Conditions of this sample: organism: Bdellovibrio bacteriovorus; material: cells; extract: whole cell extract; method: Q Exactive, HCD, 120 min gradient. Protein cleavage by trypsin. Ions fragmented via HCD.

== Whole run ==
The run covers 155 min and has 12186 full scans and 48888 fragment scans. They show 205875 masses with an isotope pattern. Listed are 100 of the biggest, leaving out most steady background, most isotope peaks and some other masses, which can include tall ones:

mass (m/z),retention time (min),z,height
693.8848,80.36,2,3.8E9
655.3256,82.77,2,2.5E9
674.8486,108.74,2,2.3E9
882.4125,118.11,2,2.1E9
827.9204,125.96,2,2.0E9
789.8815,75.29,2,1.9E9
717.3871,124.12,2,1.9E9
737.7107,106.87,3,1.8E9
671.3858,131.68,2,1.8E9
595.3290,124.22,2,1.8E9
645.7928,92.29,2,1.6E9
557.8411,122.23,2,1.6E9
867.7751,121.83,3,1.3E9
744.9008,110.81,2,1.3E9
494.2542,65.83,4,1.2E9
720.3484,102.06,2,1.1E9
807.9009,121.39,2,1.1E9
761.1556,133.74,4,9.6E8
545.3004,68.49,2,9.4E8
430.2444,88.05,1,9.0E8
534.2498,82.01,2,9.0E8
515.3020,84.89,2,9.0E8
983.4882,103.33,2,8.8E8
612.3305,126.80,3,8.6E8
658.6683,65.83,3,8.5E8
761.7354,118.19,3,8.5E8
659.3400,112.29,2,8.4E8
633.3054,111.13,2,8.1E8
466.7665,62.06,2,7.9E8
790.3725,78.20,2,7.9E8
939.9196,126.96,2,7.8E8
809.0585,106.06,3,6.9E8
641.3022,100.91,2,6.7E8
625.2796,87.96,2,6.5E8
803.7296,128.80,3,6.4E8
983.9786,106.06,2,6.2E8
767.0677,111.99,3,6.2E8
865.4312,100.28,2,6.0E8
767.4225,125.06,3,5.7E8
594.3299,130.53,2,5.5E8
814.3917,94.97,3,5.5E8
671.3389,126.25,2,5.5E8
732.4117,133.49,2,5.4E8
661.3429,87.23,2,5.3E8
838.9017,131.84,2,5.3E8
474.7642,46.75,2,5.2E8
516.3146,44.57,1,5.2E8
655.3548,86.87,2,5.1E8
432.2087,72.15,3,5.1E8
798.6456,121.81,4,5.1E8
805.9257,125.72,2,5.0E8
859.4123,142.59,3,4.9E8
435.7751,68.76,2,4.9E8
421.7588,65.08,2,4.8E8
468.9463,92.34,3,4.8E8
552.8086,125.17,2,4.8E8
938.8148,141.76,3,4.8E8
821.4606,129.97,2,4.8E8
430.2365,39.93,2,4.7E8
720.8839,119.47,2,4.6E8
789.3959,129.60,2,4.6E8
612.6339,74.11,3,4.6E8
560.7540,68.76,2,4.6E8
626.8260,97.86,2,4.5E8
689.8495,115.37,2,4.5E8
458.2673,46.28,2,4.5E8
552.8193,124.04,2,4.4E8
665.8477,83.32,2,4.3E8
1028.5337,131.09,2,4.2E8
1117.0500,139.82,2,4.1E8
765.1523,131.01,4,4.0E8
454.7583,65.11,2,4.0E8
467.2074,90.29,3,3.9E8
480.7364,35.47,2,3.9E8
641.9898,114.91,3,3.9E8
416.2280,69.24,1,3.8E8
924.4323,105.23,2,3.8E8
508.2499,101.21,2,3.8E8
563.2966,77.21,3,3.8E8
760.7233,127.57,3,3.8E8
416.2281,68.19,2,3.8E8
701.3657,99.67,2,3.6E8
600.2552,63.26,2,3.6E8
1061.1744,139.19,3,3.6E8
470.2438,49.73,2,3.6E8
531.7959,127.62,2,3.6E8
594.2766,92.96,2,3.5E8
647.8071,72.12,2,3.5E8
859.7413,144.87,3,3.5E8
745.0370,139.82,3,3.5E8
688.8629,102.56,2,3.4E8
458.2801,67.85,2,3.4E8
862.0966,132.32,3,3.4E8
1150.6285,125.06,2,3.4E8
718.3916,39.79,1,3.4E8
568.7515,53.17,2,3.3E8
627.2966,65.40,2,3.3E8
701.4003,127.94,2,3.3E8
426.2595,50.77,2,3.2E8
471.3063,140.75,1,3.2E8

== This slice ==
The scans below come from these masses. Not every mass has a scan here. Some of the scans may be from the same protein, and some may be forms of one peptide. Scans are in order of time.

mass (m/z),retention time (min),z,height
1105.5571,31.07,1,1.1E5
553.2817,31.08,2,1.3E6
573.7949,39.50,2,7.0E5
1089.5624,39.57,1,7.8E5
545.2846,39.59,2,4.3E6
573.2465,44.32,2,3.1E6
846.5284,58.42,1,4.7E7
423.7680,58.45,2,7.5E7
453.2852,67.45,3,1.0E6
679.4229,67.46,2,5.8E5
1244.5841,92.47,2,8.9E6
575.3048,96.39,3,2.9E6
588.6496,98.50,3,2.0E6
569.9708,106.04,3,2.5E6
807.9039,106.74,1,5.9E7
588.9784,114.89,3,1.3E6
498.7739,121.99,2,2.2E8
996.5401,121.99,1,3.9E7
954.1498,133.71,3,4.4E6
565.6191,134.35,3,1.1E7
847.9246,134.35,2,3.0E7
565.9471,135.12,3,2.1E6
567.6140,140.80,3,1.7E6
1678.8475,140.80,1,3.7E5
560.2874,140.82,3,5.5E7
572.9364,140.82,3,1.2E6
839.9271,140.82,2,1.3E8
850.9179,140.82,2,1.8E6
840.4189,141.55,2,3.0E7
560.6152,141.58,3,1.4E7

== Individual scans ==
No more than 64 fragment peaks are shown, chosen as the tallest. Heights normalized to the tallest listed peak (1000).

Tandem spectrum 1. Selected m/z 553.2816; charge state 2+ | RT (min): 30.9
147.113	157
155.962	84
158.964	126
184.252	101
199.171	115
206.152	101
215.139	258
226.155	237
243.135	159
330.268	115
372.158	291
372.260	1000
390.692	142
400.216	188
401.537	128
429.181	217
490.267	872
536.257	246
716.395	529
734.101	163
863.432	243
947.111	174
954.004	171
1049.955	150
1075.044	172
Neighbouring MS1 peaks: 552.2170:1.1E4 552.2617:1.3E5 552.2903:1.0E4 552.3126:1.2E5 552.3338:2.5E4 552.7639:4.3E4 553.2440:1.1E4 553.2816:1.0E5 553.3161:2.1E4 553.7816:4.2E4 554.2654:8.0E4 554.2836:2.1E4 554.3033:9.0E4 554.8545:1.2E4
Proposed peptide: EIM[+15.9949]GATDPKK
P(correct): 90%
Assigned peaks: 147.113 -> y1, 372.260 -> y3, 716.395 -> y7, 863.432 -> y8, 243.135 -> b2, 372.158 -> b3-H2O, 429.181 -> b4-H2O, 215.139 -> a2, 226.155 -> int PK

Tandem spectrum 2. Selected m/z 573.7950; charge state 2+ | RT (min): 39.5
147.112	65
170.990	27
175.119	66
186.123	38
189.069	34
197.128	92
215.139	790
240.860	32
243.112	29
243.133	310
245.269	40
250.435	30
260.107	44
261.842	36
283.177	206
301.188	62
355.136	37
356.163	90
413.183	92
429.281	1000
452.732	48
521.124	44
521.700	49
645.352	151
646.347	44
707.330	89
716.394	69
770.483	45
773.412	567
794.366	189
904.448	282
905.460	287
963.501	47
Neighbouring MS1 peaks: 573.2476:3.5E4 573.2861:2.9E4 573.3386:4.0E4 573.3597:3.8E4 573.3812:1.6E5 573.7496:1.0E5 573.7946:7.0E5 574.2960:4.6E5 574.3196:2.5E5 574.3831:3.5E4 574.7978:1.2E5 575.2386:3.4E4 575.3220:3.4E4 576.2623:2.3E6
Compared with scan 1, this peptide measures about 41.03 Da heavier. Shared peaks include that scan's b2 and y1. Shifted by that mass: scan 1's y8 to 904.448.
Proposed peptide: EIMGATDPK[+57.0215]K
P(correct): 70%
Next best: anything else, 30%
Assigned peaks: 147.112 -> y1, 429.281 -> y3, 645.352 -> y5, 716.394 -> y6, 773.412 -> y7, 904.448 -> y8, 452.732 -> y8++, 243.133 -> b2, 356.163 -> b3-H2O, 413.183 -> b4-H2O, 215.139 -> a2, 189.069 -> int MG, 260.107 -> int MGA, 283.177 -> int PK[+57.0215]

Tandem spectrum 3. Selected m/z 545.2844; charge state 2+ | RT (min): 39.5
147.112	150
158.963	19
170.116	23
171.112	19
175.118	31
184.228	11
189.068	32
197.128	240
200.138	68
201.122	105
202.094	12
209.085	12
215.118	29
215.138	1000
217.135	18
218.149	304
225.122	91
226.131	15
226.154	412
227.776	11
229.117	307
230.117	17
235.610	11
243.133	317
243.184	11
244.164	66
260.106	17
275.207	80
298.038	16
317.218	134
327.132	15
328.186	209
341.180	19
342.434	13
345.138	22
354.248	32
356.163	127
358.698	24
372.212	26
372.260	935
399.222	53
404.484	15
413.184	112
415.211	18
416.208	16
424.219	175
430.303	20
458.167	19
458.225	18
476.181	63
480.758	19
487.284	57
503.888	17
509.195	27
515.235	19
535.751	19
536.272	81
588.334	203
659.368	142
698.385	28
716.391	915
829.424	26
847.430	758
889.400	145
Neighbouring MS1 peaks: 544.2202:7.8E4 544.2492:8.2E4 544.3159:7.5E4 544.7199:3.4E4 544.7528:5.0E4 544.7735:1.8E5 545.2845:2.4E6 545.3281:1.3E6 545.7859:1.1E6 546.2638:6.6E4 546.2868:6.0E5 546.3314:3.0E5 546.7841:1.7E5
Compared with scan 1, this peptide measures about 15.99 Da lighter. The peaks in common include scan 1's b2, y1, y3 and y7. Shifted by that mass: scan 1's y8 to 847.430.
Proposed peptide: EIMGATDPKK
P(correct): 99%
Assigned peaks: 147.112 -> y1, 275.207 -> y2, 372.260 -> y3, 487.284 -> y4, 588.334 -> y5, 659.368 -> y6, 716.391 -> y7, 358.698 -> y7++, 847.430 -> y8, 424.219 -> y8++, 480.758 -> y9++, 243.133 -> b2, 354.248 -> y3-H2O, 698.385 -> y7-H2O, 829.424 -> y8-H2O, 415.211 -> y8-H2O++, 225.122 -> b2-H2O, 356.163 -> b3-H2O, 413.184 -> b4-H2O, 215.138 -> a2, 536.272 -> precursor-H2O++, 189.068 -> int MG, 226.154 -> int PK, 260.106 -> int MGA, 341.180 -> int DPK, 345.138 -> int GATD

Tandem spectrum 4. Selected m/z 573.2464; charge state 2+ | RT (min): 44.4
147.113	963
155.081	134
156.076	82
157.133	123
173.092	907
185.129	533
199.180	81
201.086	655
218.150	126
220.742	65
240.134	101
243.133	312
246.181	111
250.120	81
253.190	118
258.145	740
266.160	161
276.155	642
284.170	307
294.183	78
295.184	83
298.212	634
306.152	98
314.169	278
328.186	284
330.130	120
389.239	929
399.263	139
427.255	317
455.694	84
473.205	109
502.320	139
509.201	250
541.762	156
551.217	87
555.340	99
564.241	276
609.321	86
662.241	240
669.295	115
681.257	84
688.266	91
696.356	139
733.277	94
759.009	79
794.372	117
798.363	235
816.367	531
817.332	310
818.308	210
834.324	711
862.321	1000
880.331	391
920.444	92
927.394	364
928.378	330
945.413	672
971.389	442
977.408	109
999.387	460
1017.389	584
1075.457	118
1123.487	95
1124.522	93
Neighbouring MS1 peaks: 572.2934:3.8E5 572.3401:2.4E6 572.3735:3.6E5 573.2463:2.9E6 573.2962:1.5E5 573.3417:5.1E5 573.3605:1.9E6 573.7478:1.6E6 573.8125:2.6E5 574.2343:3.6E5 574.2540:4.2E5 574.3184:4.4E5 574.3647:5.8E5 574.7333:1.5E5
Proposed peptide: no reliable match

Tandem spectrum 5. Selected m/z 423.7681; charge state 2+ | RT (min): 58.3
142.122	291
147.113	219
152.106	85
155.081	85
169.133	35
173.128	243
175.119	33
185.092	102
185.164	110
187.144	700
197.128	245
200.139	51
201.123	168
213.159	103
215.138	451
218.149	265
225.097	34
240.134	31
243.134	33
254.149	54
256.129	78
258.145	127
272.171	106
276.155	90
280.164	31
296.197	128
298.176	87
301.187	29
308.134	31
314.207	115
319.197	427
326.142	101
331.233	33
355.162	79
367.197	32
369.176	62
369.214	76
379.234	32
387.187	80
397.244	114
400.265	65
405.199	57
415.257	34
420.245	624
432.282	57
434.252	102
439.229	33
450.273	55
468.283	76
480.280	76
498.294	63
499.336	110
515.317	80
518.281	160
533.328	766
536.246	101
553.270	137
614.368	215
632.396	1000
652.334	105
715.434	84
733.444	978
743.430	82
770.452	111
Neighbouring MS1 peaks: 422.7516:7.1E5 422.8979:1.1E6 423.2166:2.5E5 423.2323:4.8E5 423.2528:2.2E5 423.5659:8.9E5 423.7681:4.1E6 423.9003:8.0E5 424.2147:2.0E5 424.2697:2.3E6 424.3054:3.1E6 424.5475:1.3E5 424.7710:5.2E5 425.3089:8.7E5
Proposed peptide: ITVLTTAK
P(correct): 99%
Assigned peaks: 147.113 -> y1, 218.149 -> y2, 319.197 -> y3, 420.245 -> y4, 533.328 -> y5, 632.396 -> y6, 733.444 -> y7, 215.138 -> b2, 314.207 -> b3, 200.139 -> y2-H2O, 201.123 -> y2-NH3, 301.187 -> y3-H2O, 515.317 -> y5-H2O, 715.434 -> y7-H2O, 197.128 -> b2-H2O, 296.197 -> b3-H2O, 187.144 -> a2, 415.257 -> precursor-NH3++, 185.164 -> int VL-CO, 213.159 -> int VL
Looks chimeric with: TSHINVVLEEK (3+), giving 276.155 -> y2, 326.142 -> b3, 405.199 -> y3, 439.229 -> b4, 518.281 -> y4, 553.270 -> b5

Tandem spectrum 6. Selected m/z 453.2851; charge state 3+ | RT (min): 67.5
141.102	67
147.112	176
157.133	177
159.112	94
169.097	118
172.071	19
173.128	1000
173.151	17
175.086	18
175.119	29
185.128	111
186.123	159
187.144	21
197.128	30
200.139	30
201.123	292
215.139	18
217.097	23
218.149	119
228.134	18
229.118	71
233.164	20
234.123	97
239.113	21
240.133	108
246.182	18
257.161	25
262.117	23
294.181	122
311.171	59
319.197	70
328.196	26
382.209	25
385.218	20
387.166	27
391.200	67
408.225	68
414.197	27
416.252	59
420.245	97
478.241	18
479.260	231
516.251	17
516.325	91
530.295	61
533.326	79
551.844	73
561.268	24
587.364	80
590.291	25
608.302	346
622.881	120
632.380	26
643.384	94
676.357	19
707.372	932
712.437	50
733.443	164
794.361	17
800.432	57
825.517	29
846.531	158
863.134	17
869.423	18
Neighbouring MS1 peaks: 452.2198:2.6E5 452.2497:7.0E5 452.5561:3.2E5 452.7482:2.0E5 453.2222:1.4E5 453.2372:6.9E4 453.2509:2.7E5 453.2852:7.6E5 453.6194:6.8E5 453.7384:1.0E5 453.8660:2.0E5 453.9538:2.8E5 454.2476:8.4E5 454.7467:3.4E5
Compared with scan 5, the neutral mass is about 511.31 Da heavier. Recurring here: scan 5's y1, y2, y3, y4, y5 and y7. Moved by the same mass: that scan's b3 to 825.517 (b8 here).
Proposed peptide: IAAAK[+57.0215]ITVLTTAK
P(correct): 90%
Assigned peaks: 147.112 -> y1, 218.149 -> y2, 319.197 -> y3, 420.245 -> y4, 533.326 -> y5, 733.443 -> y7, 846.531 -> y8, 516.325 -> y9++, 551.844 -> y10++, 587.364 -> y11++, 622.881 -> y12++, 185.128 -> b2, 825.517 -> b8, 200.139 -> y2-H2O, 201.123 -> y2-NH3, 157.133 -> a2, 328.196 -> int AAK[+57.0215]

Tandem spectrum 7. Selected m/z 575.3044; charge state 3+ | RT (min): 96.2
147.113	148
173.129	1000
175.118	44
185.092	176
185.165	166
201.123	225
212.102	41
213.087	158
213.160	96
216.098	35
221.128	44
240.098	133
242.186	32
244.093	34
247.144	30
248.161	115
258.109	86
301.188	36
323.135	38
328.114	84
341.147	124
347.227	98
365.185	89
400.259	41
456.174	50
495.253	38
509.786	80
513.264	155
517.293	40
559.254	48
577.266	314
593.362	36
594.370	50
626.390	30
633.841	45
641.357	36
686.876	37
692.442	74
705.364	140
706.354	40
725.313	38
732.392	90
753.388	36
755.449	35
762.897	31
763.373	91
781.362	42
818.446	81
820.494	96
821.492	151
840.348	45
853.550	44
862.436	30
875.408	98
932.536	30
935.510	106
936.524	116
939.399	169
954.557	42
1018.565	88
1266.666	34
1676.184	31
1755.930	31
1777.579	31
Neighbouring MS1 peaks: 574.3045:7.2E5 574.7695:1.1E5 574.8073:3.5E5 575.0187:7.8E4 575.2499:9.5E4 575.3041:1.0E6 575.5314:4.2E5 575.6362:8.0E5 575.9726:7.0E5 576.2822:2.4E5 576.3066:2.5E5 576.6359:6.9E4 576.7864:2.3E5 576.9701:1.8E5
Proposed peptide: SIEQTFSIIKPN[+0.9840]AM[+15.9949]K
P(correct): 98%
Assigned peaks: 147.113 -> y1, 365.185 -> y3, 577.266 -> y5, 705.364 -> y6, 818.446 -> y7, 1018.565 -> y9, 509.786 -> y9++, 1266.666 -> y11, 633.841 -> y11++, 201.123 -> b2, 706.354 -> b6, 301.188 -> y3-CH4SO, 513.264 -> y5-CH4SO, 954.557 -> y9-CH4SO, 753.388 -> y13-H2O++, 173.129 -> a2

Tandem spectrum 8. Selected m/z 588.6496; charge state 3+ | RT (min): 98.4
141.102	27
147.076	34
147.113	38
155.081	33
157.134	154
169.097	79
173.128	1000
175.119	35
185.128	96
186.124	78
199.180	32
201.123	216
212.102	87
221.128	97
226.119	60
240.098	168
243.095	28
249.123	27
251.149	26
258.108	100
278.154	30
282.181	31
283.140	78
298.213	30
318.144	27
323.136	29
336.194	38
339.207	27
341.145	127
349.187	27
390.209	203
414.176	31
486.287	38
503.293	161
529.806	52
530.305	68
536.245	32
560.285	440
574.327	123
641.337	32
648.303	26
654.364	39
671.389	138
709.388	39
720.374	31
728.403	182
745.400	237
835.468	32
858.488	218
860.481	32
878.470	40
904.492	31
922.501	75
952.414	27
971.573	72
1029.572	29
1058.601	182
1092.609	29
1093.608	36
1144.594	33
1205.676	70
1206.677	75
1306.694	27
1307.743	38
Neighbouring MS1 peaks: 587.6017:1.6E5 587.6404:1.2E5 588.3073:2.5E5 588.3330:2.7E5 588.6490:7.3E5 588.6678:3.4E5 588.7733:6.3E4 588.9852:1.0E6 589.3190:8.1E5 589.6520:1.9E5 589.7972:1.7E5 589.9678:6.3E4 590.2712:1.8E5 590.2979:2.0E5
Against scan 7, this peptide measures about 40.04 Da heavier. The peaks in common include scan 7's b2 and y1. Moved by the same mass, divided by the ion's charge: scan 7's y6 to 745.400, y7 to 858.488, y9 to 1058.601, y9++ to 529.806, y11 to 1306.694.
Proposed peptide: SIEQTFSIIK[+57.0215]PNAMK
P(correct): 75%
Next best: anything else, 25%
Assigned peaks: 147.113 -> y1, 278.154 -> y2, 349.187 -> y3, 560.285 -> y5, 745.400 -> y6, 858.488 -> y7, 971.573 -> y8, 486.287 -> y8++, 1058.601 -> y9, 529.806 -> y9++, 1205.676 -> y10, 1306.694 -> y11, 201.123 -> b2, 709.388 -> y12-NH3++, 173.128 -> a2, 212.102 -> int PN, 221.128 -> int TF-CO, 240.098 -> int EQ-H2O, 249.123 -> int TF, 258.108 -> int EQ, 283.140 -> int PNA, 530.305 -> y9++ 13C, 1206.677 -> y10 13C

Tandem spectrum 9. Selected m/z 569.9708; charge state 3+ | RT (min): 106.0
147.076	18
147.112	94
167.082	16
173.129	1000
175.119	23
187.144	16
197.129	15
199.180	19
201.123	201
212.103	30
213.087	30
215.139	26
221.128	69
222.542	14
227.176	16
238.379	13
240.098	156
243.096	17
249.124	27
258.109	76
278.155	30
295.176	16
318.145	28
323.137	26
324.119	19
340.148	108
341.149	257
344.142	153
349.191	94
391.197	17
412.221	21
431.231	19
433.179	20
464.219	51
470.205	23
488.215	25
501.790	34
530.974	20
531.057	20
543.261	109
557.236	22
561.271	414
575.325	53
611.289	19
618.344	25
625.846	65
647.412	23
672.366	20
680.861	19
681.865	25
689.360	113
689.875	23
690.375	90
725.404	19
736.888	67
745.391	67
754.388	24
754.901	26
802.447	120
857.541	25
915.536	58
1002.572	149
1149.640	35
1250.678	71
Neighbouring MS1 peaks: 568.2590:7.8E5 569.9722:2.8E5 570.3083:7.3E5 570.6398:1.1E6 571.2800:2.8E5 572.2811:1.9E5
Against scan 7, the neutral mass is about 16.00 Da lighter. The peaks in common include scan 7's b2 and y1. Shifted by that mass: scan 7's y3 to 349.191, y5 to 561.271, y6 to 689.360, y7 to 802.447, y9 to 1002.572.
Proposed peptide: SIEQTFSIIKPN[+0.9840]AMK
P(correct): 99%
Assigned peaks: 147.112 -> y1, 278.155 -> y2, 349.191 -> y3, 464.219 -> y4, 561.271 -> y5, 689.360 -> y6, 802.447 -> y7, 915.536 -> y8, 1002.572 -> y9, 501.790 -> y9++, 1149.640 -> y10, 575.325 -> y10++, 1250.678 -> y11, 625.846 -> y11++, 689.875 -> y12++, 754.388 -> y13++, 201.123 -> b2, 680.861 -> y12-H2O++, 745.391 -> y13-H2O++, 173.129 -> a2, 199.180 -> int II-CO, 213.087 -> int PN[+0.9840], 221.128 -> int TF-CO, 227.176 -> int II, 240.098 -> int EQ-H2O, 249.124 -> int TF, 258.109 -> int EQ, 412.221 -> int KPN[+0.9840]A

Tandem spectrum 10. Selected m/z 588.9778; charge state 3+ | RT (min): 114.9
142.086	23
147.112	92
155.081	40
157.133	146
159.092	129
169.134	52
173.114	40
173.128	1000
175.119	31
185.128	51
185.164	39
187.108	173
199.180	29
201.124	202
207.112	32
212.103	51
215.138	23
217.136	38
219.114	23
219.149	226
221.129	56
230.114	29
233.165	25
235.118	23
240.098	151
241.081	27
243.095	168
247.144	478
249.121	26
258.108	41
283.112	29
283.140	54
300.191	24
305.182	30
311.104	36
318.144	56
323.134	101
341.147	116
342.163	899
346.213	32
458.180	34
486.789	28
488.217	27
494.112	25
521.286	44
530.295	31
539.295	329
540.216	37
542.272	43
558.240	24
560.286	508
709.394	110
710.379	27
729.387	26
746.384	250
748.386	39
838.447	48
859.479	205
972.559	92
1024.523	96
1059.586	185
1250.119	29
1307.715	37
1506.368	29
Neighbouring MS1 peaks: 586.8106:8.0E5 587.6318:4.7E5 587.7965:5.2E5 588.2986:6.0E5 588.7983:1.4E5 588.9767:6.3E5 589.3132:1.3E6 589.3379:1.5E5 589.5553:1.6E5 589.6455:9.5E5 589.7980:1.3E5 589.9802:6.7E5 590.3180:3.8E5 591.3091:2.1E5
Relative to scan 9, this peptide measures about 57.02 Da heavier. Shared peaks include that scan's b2 and y1. Shifted by that mass, divided by the ion's charge: that scan's y6 to 746.384, y7 to 859.479, y8 to 972.559, y9 to 1059.586, y9++ to 530.295.
Proposed peptide: SIEQTFSIIK[+58.0055]PNAMK
P(correct): 75%
Next best: anything else, 25%
Assigned peaks: 147.112 -> y1, 560.286 -> y5, 746.384 -> y6, 859.479 -> y7, 972.559 -> y8, 486.789 -> y8++, 1059.586 -> y9, 530.295 -> y9++, 1307.715 -> y11, 201.124 -> b2, 521.286 -> y9-H2O++, 173.128 -> a2, 283.140 -> int PNA

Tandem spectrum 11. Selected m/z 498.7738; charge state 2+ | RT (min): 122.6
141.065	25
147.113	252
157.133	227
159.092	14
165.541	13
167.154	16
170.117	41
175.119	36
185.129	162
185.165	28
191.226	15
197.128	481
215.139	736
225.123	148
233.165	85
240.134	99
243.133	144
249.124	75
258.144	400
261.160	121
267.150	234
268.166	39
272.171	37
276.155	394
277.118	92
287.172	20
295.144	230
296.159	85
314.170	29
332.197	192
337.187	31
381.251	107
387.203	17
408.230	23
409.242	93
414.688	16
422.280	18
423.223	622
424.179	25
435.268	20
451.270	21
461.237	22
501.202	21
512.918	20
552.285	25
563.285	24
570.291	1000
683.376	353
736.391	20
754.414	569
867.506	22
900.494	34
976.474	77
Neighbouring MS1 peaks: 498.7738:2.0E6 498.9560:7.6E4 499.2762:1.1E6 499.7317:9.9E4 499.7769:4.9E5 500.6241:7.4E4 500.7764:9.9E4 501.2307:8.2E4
Proposed peptide: ELALFFEK
P(correct): 99%
Assigned peaks: 147.113 -> y1, 276.155 -> y2, 423.223 -> y3, 570.291 -> y4, 683.376 -> y5, 754.414 -> y6, 243.133 -> b2, 314.170 -> b3, 258.144 -> y2-H2O, 552.285 -> y4-H2O, 225.123 -> b2-H2O, 296.159 -> b3-H2O, 409.242 -> b4-H2O, 215.139 -> a2, 157.133 -> int LA-CO, 185.129 -> int LA, 233.165 -> int LF-CO, 249.124 -> int FE-CO, 261.160 -> int LF, 267.150 -> int FF-CO, 277.118 -> int FE, 295.144 -> int FF, 332.197 -> int ALF, 408.230 -> int LFF

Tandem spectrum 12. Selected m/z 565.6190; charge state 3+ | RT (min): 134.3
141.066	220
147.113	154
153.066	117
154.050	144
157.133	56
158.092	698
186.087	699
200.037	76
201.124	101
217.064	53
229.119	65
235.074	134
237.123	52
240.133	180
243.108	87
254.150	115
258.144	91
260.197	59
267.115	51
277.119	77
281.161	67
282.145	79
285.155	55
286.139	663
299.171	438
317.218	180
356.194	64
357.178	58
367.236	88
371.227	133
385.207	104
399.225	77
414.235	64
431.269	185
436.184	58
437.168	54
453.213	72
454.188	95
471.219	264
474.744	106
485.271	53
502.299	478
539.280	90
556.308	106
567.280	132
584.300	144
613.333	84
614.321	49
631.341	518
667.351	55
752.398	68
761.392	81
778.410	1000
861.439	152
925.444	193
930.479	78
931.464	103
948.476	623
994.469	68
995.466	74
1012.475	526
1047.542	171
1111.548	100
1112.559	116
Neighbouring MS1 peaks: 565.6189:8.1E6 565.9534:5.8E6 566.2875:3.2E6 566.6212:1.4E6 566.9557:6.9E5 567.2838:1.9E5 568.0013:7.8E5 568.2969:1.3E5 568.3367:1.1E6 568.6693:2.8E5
Proposed peptide: NAIGDIVSM[+15.9949]FEANGLK
P(correct): 99%
Assigned peaks: 147.113 -> y1, 260.197 -> y2, 317.218 -> y3, 502.299 -> y5, 631.341 -> y6, 778.410 -> y7, 925.444 -> y8, 1012.475 -> y9, 1111.548 -> y10, 186.087 -> b2, 299.171 -> b3, 356.194 -> b4, 471.219 -> b5, 584.300 -> b6, 414.235 -> y4-NH3, 485.271 -> y5-NH3, 613.333 -> y6-H2O, 948.476 -> y9-CH4SO, 994.469 -> y9-H2O, 1047.542 -> y10-CH4SO, 281.161 -> b3-H2O, 282.145 -> b3-NH3, 453.213 -> b5-H2O, 567.280 -> b6-NH3, 752.398 -> b8-H2O, 158.092 -> a2, 556.308 -> a6, 201.124 -> int DI-CO, 217.064 -> int SM[+15.9949]-H2O, 229.119 -> int DI, 235.074 -> int SM[+15.9949], 243.108 -> int ANG, 277.119 -> int FE, 285.155 -> int NGL, 286.139 -> int IGD, 357.178 -> int AIGD, 385.207 -> int GDIV, 399.225 -> int IGDI, 995.466 -> y9-H2O 13C, 1112.559 -> y10 13C

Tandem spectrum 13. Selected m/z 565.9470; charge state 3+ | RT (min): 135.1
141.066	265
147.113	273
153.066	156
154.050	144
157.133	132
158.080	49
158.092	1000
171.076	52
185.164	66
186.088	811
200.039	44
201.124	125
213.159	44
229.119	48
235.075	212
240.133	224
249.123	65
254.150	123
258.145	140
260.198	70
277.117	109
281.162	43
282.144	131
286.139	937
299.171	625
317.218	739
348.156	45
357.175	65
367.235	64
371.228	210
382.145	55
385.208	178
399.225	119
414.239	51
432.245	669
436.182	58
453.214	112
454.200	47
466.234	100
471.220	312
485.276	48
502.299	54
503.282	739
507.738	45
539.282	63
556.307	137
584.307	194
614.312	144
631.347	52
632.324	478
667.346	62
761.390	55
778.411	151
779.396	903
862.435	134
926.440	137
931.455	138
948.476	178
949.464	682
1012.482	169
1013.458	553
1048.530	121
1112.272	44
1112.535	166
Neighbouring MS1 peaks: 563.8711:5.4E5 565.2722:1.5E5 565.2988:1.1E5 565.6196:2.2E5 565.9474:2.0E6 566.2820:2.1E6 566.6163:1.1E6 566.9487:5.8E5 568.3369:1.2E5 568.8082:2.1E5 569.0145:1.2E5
Compared with scan 12, the neutral mass is about 0.98 Da heavier. The peaks in common include that scan's b2, b3, b5, b6, y1, y2 and y3. Shifted by that mass: scan 12's y5 to 503.282, y6 to 632.324, y7 to 779.396, y9 to 1013.458, y10 to 1112.535.
Proposed peptide: NAIGDIVSM[+15.9949]FEAN[+0.9840]GLK
P(correct): 99%
Assigned peaks: 147.113 -> y1, 260.198 -> y2, 317.218 -> y3, 432.245 -> y4, 503.282 -> y5, 632.324 -> y6, 779.396 -> y7, 1013.458 -> y9, 1112.535 -> y10, 186.088 -> b2, 299.171 -> b3, 471.220 -> b5, 584.307 -> b6, 614.312 -> y6-H2O, 761.390 -> y7-H2O, 862.435 -> y8-CH4SO, 949.464 -> y9-CH4SO, 1048.530 -> y10-CH4SO, 281.162 -> b3-H2O, 282.144 -> b3-NH3, 453.214 -> b5-H2O, 158.092 -> a2, 556.307 -> a6, 185.164 -> int IV-CO, 201.124 -> int DI-CO, 213.159 -> int IV, 229.119 -> int DI, 235.075 -> int SM[+15.9949], 249.123 -> int FE-CO, 277.117 -> int FE, 286.139 -> int IGD, 348.156 -> int FEA, 357.175 -> int AIGD, 382.145 -> int SM[+15.9949]F, 385.208 -> int GDIV, 399.225 -> int IGDI

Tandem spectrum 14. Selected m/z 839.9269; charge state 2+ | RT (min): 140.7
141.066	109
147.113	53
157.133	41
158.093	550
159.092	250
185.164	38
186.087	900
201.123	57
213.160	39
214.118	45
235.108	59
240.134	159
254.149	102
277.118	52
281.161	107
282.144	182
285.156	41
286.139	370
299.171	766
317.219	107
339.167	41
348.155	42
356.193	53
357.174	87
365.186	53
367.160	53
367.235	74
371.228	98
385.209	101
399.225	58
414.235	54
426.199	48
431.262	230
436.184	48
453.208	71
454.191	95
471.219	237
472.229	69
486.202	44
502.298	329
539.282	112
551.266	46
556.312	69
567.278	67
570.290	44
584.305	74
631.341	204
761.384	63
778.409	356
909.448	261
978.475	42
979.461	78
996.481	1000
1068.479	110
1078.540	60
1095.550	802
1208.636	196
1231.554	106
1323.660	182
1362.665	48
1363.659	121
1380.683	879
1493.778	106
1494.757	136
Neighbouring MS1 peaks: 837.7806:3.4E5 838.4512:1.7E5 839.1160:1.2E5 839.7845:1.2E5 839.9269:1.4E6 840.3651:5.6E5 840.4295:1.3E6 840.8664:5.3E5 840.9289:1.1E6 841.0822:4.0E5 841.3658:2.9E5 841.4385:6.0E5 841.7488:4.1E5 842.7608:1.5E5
Against scan 12, this peptide measures about 16.00 Da lighter. The peaks in common include scan 12's b4, b5, b6, y1, y3, y5, y6 and y7. Shifted by that mass: that scan's y8 to 909.448, y9 to 996.481, y10 to 1095.550.
Proposed peptide: NAIGDIVSMFEANGLK
P(correct): 99%
Assigned peaks: 147.113 -> y1, 317.219 -> y3, 431.262 -> y4, 502.298 -> y5, 631.341 -> y6, 778.409 -> y7, 909.448 -> y8, 996.481 -> y9, 1095.550 -> y10, 1208.636 -> y11, 1323.660 -> y12, 1380.683 -> y13, 1493.778 -> y14, 186.087 -> b2, 299.171 -> b3, 356.193 -> b4, 471.219 -> b5, 584.305 -> b6, 414.235 -> y4-NH3, 761.384 -> y7-NH3, 978.475 -> y9-H2O, 979.461 -> y9-NH3, 1362.665 -> y13-H2O, 1363.659 -> y13-NH3, 281.161 -> b3-H2O, 282.144 -> b3-NH3, 339.167 -> b4-NH3, 453.208 -> b5-H2O, 454.191 -> b5-NH3, 567.278 -> b6-NH3, 158.093 -> a2, 556.312 -> a6, 185.164 -> int IV-CO, 213.160 -> int IV, 277.118 -> int FE, 285.156 -> int NGL, 286.139 -> int IGD, 348.155 -> int FEA, 357.174 -> int AIGD, 385.209 -> int GDIV, 399.225 -> int IGDI

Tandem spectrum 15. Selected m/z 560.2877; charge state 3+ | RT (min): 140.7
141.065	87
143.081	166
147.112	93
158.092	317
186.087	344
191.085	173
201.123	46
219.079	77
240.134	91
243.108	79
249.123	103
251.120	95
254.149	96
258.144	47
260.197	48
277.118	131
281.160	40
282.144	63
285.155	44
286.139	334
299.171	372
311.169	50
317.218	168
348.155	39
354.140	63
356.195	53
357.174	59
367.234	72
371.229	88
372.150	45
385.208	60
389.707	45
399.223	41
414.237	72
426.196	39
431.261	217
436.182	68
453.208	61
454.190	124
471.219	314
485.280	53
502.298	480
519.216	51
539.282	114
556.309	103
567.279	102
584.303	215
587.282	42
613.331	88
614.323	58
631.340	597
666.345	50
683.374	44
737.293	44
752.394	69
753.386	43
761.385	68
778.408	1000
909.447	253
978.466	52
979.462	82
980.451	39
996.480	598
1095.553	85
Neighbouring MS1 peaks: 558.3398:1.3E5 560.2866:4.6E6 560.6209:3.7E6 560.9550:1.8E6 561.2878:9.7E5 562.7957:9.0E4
Same neutral mass as scan 14, at another charge and at about the same time. The peaks in common include that scan's y3, y4, y5, y6, y7, y8, y9 and y10.
Proposed peptide: NAIGDIVSMFEANGLK
P(correct): 99%
Assigned peaks: 147.112 -> y1, 260.197 -> y2, 317.218 -> y3, 431.261 -> y4, 502.298 -> y5, 631.340 -> y6, 778.408 -> y7, 389.707 -> y7++, 909.447 -> y8, 996.480 -> y9, 1095.553 -> y10, 186.087 -> b2, 299.171 -> b3, 356.195 -> b4, 471.219 -> b5, 584.303 -> b6, 683.374 -> b7, 414.237 -> y4-NH3, 613.331 -> y6-H2O, 761.385 -> y7-NH3, 978.466 -> y9-H2O, 979.462 -> y9-NH3, 281.160 -> b3-H2O, 282.144 -> b3-NH3, 453.208 -> b5-H2O, 454.190 -> b5-NH3, 567.279 -> b6-NH3, 666.345 -> b7-NH3, 752.394 -> b8-H2O, 158.092 -> a2, 556.309 -> a6, 191.085 -> int SM-CO, 219.079 -> int SM, 243.108 -> int ANG, 249.123 -> int FE-CO, 277.118 -> int FE, 285.155 -> int NGL, 286.139 -> int IGD, 348.155 -> int FEA, 357.174 -> int AIGD, 372.150 -> int EANG, 385.208 -> int GDIV, 399.223 -> int IGDI

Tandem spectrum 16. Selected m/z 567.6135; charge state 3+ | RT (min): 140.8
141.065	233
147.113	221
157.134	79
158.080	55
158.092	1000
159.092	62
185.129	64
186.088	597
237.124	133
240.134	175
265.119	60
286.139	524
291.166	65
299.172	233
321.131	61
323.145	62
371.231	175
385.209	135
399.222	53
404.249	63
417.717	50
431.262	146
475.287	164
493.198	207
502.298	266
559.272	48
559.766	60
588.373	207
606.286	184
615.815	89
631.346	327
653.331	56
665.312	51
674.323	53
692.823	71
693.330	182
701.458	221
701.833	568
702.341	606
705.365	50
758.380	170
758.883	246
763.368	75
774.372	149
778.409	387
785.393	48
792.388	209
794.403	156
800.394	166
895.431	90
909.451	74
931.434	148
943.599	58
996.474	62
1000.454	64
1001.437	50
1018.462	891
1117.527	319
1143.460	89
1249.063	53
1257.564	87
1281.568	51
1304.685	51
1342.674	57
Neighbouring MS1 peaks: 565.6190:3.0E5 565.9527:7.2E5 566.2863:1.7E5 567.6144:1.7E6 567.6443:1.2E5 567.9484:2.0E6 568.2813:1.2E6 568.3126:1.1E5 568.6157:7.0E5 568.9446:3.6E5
Proposed peptide: unknown

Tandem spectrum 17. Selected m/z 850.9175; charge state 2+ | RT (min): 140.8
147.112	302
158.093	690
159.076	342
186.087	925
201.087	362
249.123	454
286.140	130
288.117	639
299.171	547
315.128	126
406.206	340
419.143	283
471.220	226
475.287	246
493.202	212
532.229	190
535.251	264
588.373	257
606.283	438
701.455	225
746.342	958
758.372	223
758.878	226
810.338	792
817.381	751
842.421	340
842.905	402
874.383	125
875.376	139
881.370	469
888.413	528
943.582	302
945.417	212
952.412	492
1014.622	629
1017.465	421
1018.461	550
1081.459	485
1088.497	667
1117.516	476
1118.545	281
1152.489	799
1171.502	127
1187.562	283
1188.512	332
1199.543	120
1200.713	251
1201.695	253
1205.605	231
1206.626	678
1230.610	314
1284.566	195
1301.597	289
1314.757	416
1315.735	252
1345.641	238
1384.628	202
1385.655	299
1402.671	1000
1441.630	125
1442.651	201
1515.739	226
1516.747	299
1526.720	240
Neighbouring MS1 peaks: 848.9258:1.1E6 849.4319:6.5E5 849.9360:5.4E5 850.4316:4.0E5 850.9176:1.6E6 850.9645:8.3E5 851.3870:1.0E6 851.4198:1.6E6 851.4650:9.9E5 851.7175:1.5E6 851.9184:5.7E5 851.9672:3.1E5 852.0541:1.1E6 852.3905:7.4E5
Relative to scan 15, this peptide measures about 21.98 Da heavier. The peaks in common include scan 15's b2, b3, b5 and y1. Shifted by that mass: scan 15's y9 to 1018.461, y10 to 1117.516.
Proposed peptide: NAIGDIVSMFEANGLK and a sodium ion in place of a proton (+21.982 Da), position not fixed by the fragments
P(correct): 90%
Assigned peaks: 147.112 -> y1, 1018.461 -> y9, 1117.516 -> y10, 1230.610 -> y11, 1345.641 -> y12, 1402.671 -> y13, 1515.739 -> y14, 758.372 -> y14++, 186.087 -> b2, 299.171 -> b3, 471.220 -> b5, 1199.543 -> b11, 1384.628 -> b13, 1441.630 -> b14, 1385.655 -> y13-NH3, 158.093 -> a2, 842.421 -> precursor-NH3++, 286.140 -> int IGD, 758.878 -> y14++ 13C, 1516.747 -> y14 13C

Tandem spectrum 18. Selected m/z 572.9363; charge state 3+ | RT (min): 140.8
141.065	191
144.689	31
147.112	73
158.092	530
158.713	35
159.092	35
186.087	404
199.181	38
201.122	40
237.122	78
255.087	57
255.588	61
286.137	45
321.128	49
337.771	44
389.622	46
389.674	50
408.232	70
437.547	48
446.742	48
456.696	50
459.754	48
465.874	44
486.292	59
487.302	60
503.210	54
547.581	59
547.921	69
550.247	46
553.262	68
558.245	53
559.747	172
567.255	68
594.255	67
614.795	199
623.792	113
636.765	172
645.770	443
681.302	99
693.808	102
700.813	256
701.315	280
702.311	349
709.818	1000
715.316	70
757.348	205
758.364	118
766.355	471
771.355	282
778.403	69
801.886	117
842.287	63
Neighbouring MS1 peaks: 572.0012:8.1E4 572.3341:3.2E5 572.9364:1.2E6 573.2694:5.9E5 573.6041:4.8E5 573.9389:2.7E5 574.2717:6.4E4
Proposed peptide: none found

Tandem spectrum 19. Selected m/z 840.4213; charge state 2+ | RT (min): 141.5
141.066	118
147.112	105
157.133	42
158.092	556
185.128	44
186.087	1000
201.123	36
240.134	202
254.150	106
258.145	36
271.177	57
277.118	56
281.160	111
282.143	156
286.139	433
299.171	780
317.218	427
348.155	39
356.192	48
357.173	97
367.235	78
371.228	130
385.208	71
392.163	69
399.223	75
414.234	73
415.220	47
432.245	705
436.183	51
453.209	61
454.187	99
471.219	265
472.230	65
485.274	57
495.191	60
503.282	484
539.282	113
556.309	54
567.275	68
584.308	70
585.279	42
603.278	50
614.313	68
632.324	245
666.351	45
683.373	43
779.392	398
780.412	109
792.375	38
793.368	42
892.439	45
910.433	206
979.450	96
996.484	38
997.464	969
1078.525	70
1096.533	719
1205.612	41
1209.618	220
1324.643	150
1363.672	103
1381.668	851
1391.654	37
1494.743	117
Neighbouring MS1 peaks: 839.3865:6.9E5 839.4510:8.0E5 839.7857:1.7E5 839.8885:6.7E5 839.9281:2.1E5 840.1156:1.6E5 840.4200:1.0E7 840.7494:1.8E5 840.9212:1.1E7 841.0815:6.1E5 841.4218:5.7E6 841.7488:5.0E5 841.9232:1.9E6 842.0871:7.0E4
Against scan 15, the neutral mass is about 0.99 Da heavier. Shared peaks include scan 15's b2, b3, b4, b5, b6, b7, y1 and y3. Shifted by that mass: scan 15's y4 to 432.245, y5 to 503.282, y6 to 632.324, y7 to 779.392, y8 to 910.433.
Proposed peptide: NAIGDIVSMFEAN[+0.9840]GLK
P(correct): 99%
Assigned peaks: 147.112 -> y1, 317.218 -> y3, 432.245 -> y4, 503.282 -> y5, 632.324 -> y6, 779.392 -> y7, 910.433 -> y8, 997.464 -> y9, 1096.533 -> y10, 1209.618 -> y11, 1324.643 -> y12, 1381.668 -> y13, 1494.743 -> y14, 186.087 -> b2, 299.171 -> b3, 356.192 -> b4, 471.219 -> b5, 584.308 -> b6, 683.373 -> b7, 414.234 -> y4-H2O, 415.220 -> y4-NH3, 614.313 -> y6-H2O, 979.450 -> y9-H2O, 1078.525 -> y10-H2O, 281.160 -> b3-H2O, 282.143 -> b3-NH3, 453.209 -> b5-H2O, 567.275 -> b6-NH3, 666.351 -> b7-NH3, 158.092 -> a2, 271.177 -> a3, 556.309 -> a6, 157.133 -> int AI-CO, 185.128 -> int AI, 277.118 -> int FE, 286.139 -> int IGD, 348.155 -> int FEA, 357.173 -> int AIGD, 385.208 -> int GDIV, 399.223 -> int IGDI, 495.191 -> int SMFE

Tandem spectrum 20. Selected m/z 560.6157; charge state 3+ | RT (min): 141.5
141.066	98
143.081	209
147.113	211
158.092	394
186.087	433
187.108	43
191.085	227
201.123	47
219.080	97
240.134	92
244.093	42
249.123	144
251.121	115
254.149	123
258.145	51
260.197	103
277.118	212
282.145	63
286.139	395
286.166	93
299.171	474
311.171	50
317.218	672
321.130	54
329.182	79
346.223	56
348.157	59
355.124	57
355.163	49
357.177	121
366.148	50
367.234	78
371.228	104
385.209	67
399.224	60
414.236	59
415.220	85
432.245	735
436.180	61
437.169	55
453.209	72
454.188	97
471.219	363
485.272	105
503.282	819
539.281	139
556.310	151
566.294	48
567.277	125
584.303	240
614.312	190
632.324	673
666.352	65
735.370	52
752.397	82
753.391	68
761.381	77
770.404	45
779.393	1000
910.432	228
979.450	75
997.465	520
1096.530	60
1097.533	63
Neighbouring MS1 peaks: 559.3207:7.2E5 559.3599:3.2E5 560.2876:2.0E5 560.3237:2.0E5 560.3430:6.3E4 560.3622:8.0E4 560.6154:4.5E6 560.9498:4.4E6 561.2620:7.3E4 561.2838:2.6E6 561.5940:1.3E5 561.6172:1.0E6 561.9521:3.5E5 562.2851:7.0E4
Same neutral mass as scan 19, in a different charge state and at about the same time. Recurring here: that scan's y3, y4, y5, y6, y7, y8, y9 and y10.
Proposed peptide: NAIGDIVSMFEAN[+0.9840]GLK
P(correct): 99%
Assigned peaks: 147.113 -> y1, 260.197 -> y2, 317.218 -> y3, 432.245 -> y4, 503.282 -> y5, 632.324 -> y6, 779.393 -> y7, 910.432 -> y8, 997.465 -> y9, 1096.530 -> y10, 186.087 -> b2, 299.171 -> b3, 471.219 -> b5, 584.303 -> b6, 770.404 -> b8, 414.236 -> y4-H2O, 415.220 -> y4-NH3, 614.312 -> y6-H2O, 761.381 -> y7-H2O, 979.450 -> y9-H2O, 282.145 -> b3-NH3, 453.209 -> b5-H2O, 454.188 -> b5-NH3, 566.294 -> b6-H2O, 567.277 -> b6-NH3, 666.352 -> b7-NH3, 752.397 -> b8-H2O, 158.092 -> a2, 556.310 -> a6, 187.108 -> int VS, 191.085 -> int SM-CO, 219.080 -> int SM, 244.093 -> int AN[+0.9840]G, 249.123 -> int FE-CO, 277.118 -> int FE, 286.139 -> int IGD, 348.157 -> int FEA, 357.177 -> int AIGD, 366.148 -> int SMF, 385.209 -> int GDIV, 399.224 -> int IGDI, 1097.533 -> y10 13C

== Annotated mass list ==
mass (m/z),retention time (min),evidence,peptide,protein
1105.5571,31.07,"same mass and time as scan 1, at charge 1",EIM[+15.9949]GATDPKK,ndk
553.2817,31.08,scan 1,EIM[+15.9949]GATDPKK,ndk
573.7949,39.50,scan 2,EIMGATDPK[+57.0215]K (uncertain),"ndk, if the peptide is right"
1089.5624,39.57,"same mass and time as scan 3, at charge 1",EIMGATDPKK,ndk
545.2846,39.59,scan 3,EIMGATDPKK,ndk
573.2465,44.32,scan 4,unlabelled,-
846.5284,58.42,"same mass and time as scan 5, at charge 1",ITVLTTAK,ndk
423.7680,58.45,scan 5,ITVLTTAK,ndk
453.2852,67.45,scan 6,IAAAK[+57.0215]ITVLTTAK,ndk
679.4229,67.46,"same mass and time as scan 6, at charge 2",IAAAK[+57.0215]ITVLTTAK,ndk
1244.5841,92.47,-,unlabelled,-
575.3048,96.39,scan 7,SIEQTFSIIKPN[+0.9840]AM[+15.9949]K,ndk
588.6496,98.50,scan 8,SIEQTFSIIK[+57.0215]PNAMK (uncertain),"ndk, if the peptide is right"
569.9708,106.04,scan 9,SIEQTFSIIKPN[+0.9840]AMK,ndk
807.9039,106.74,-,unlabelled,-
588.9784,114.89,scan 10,SIEQTFSIIK[+58.0055]PNAMK (uncertain),"ndk, if the peptide is right"
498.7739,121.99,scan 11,ELALFFEK,ndk
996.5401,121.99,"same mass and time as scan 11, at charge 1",ELALFFEK,ndk
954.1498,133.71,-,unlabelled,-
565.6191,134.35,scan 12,NAIGDIVSM[+15.9949]FEANGLK,ndk
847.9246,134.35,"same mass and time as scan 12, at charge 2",NAIGDIVSM[+15.9949]FEANGLK,ndk
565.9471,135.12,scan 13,NAIGDIVSM[+15.9949]FEAN[+0.9840]GLK,ndk
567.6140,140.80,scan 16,unlabelled,-
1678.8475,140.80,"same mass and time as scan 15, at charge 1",NAIGDIVSMFEANGLK,ndk
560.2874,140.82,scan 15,NAIGDIVSMFEANGLK,ndk
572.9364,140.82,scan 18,unlabelled,-
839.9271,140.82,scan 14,NAIGDIVSMFEANGLK,ndk
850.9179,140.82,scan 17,"NAIGDIVSMFEANGLK, carrying a sodium ion in place of a proton (+21.982 Da) at an undetermined site",ndk
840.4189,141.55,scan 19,NAIGDIVSMFEAN[+0.9840]GLK,ndk
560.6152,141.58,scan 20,NAIGDIVSMFEAN[+0.9840]GLK,ndk

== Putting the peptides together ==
- Scans 1, 3, 5, 6, 7, 9, 11, 12, 13, 14, 15, 17, 19 and 20: 6 peptides of Nucleoside diphosphate kinase (ndk, Q6MGU4). These scans cover residues 2-16, 18-46, 88-97 and 128-135 of its 141 residues. Scans 2, 8 and 10 may belong here too.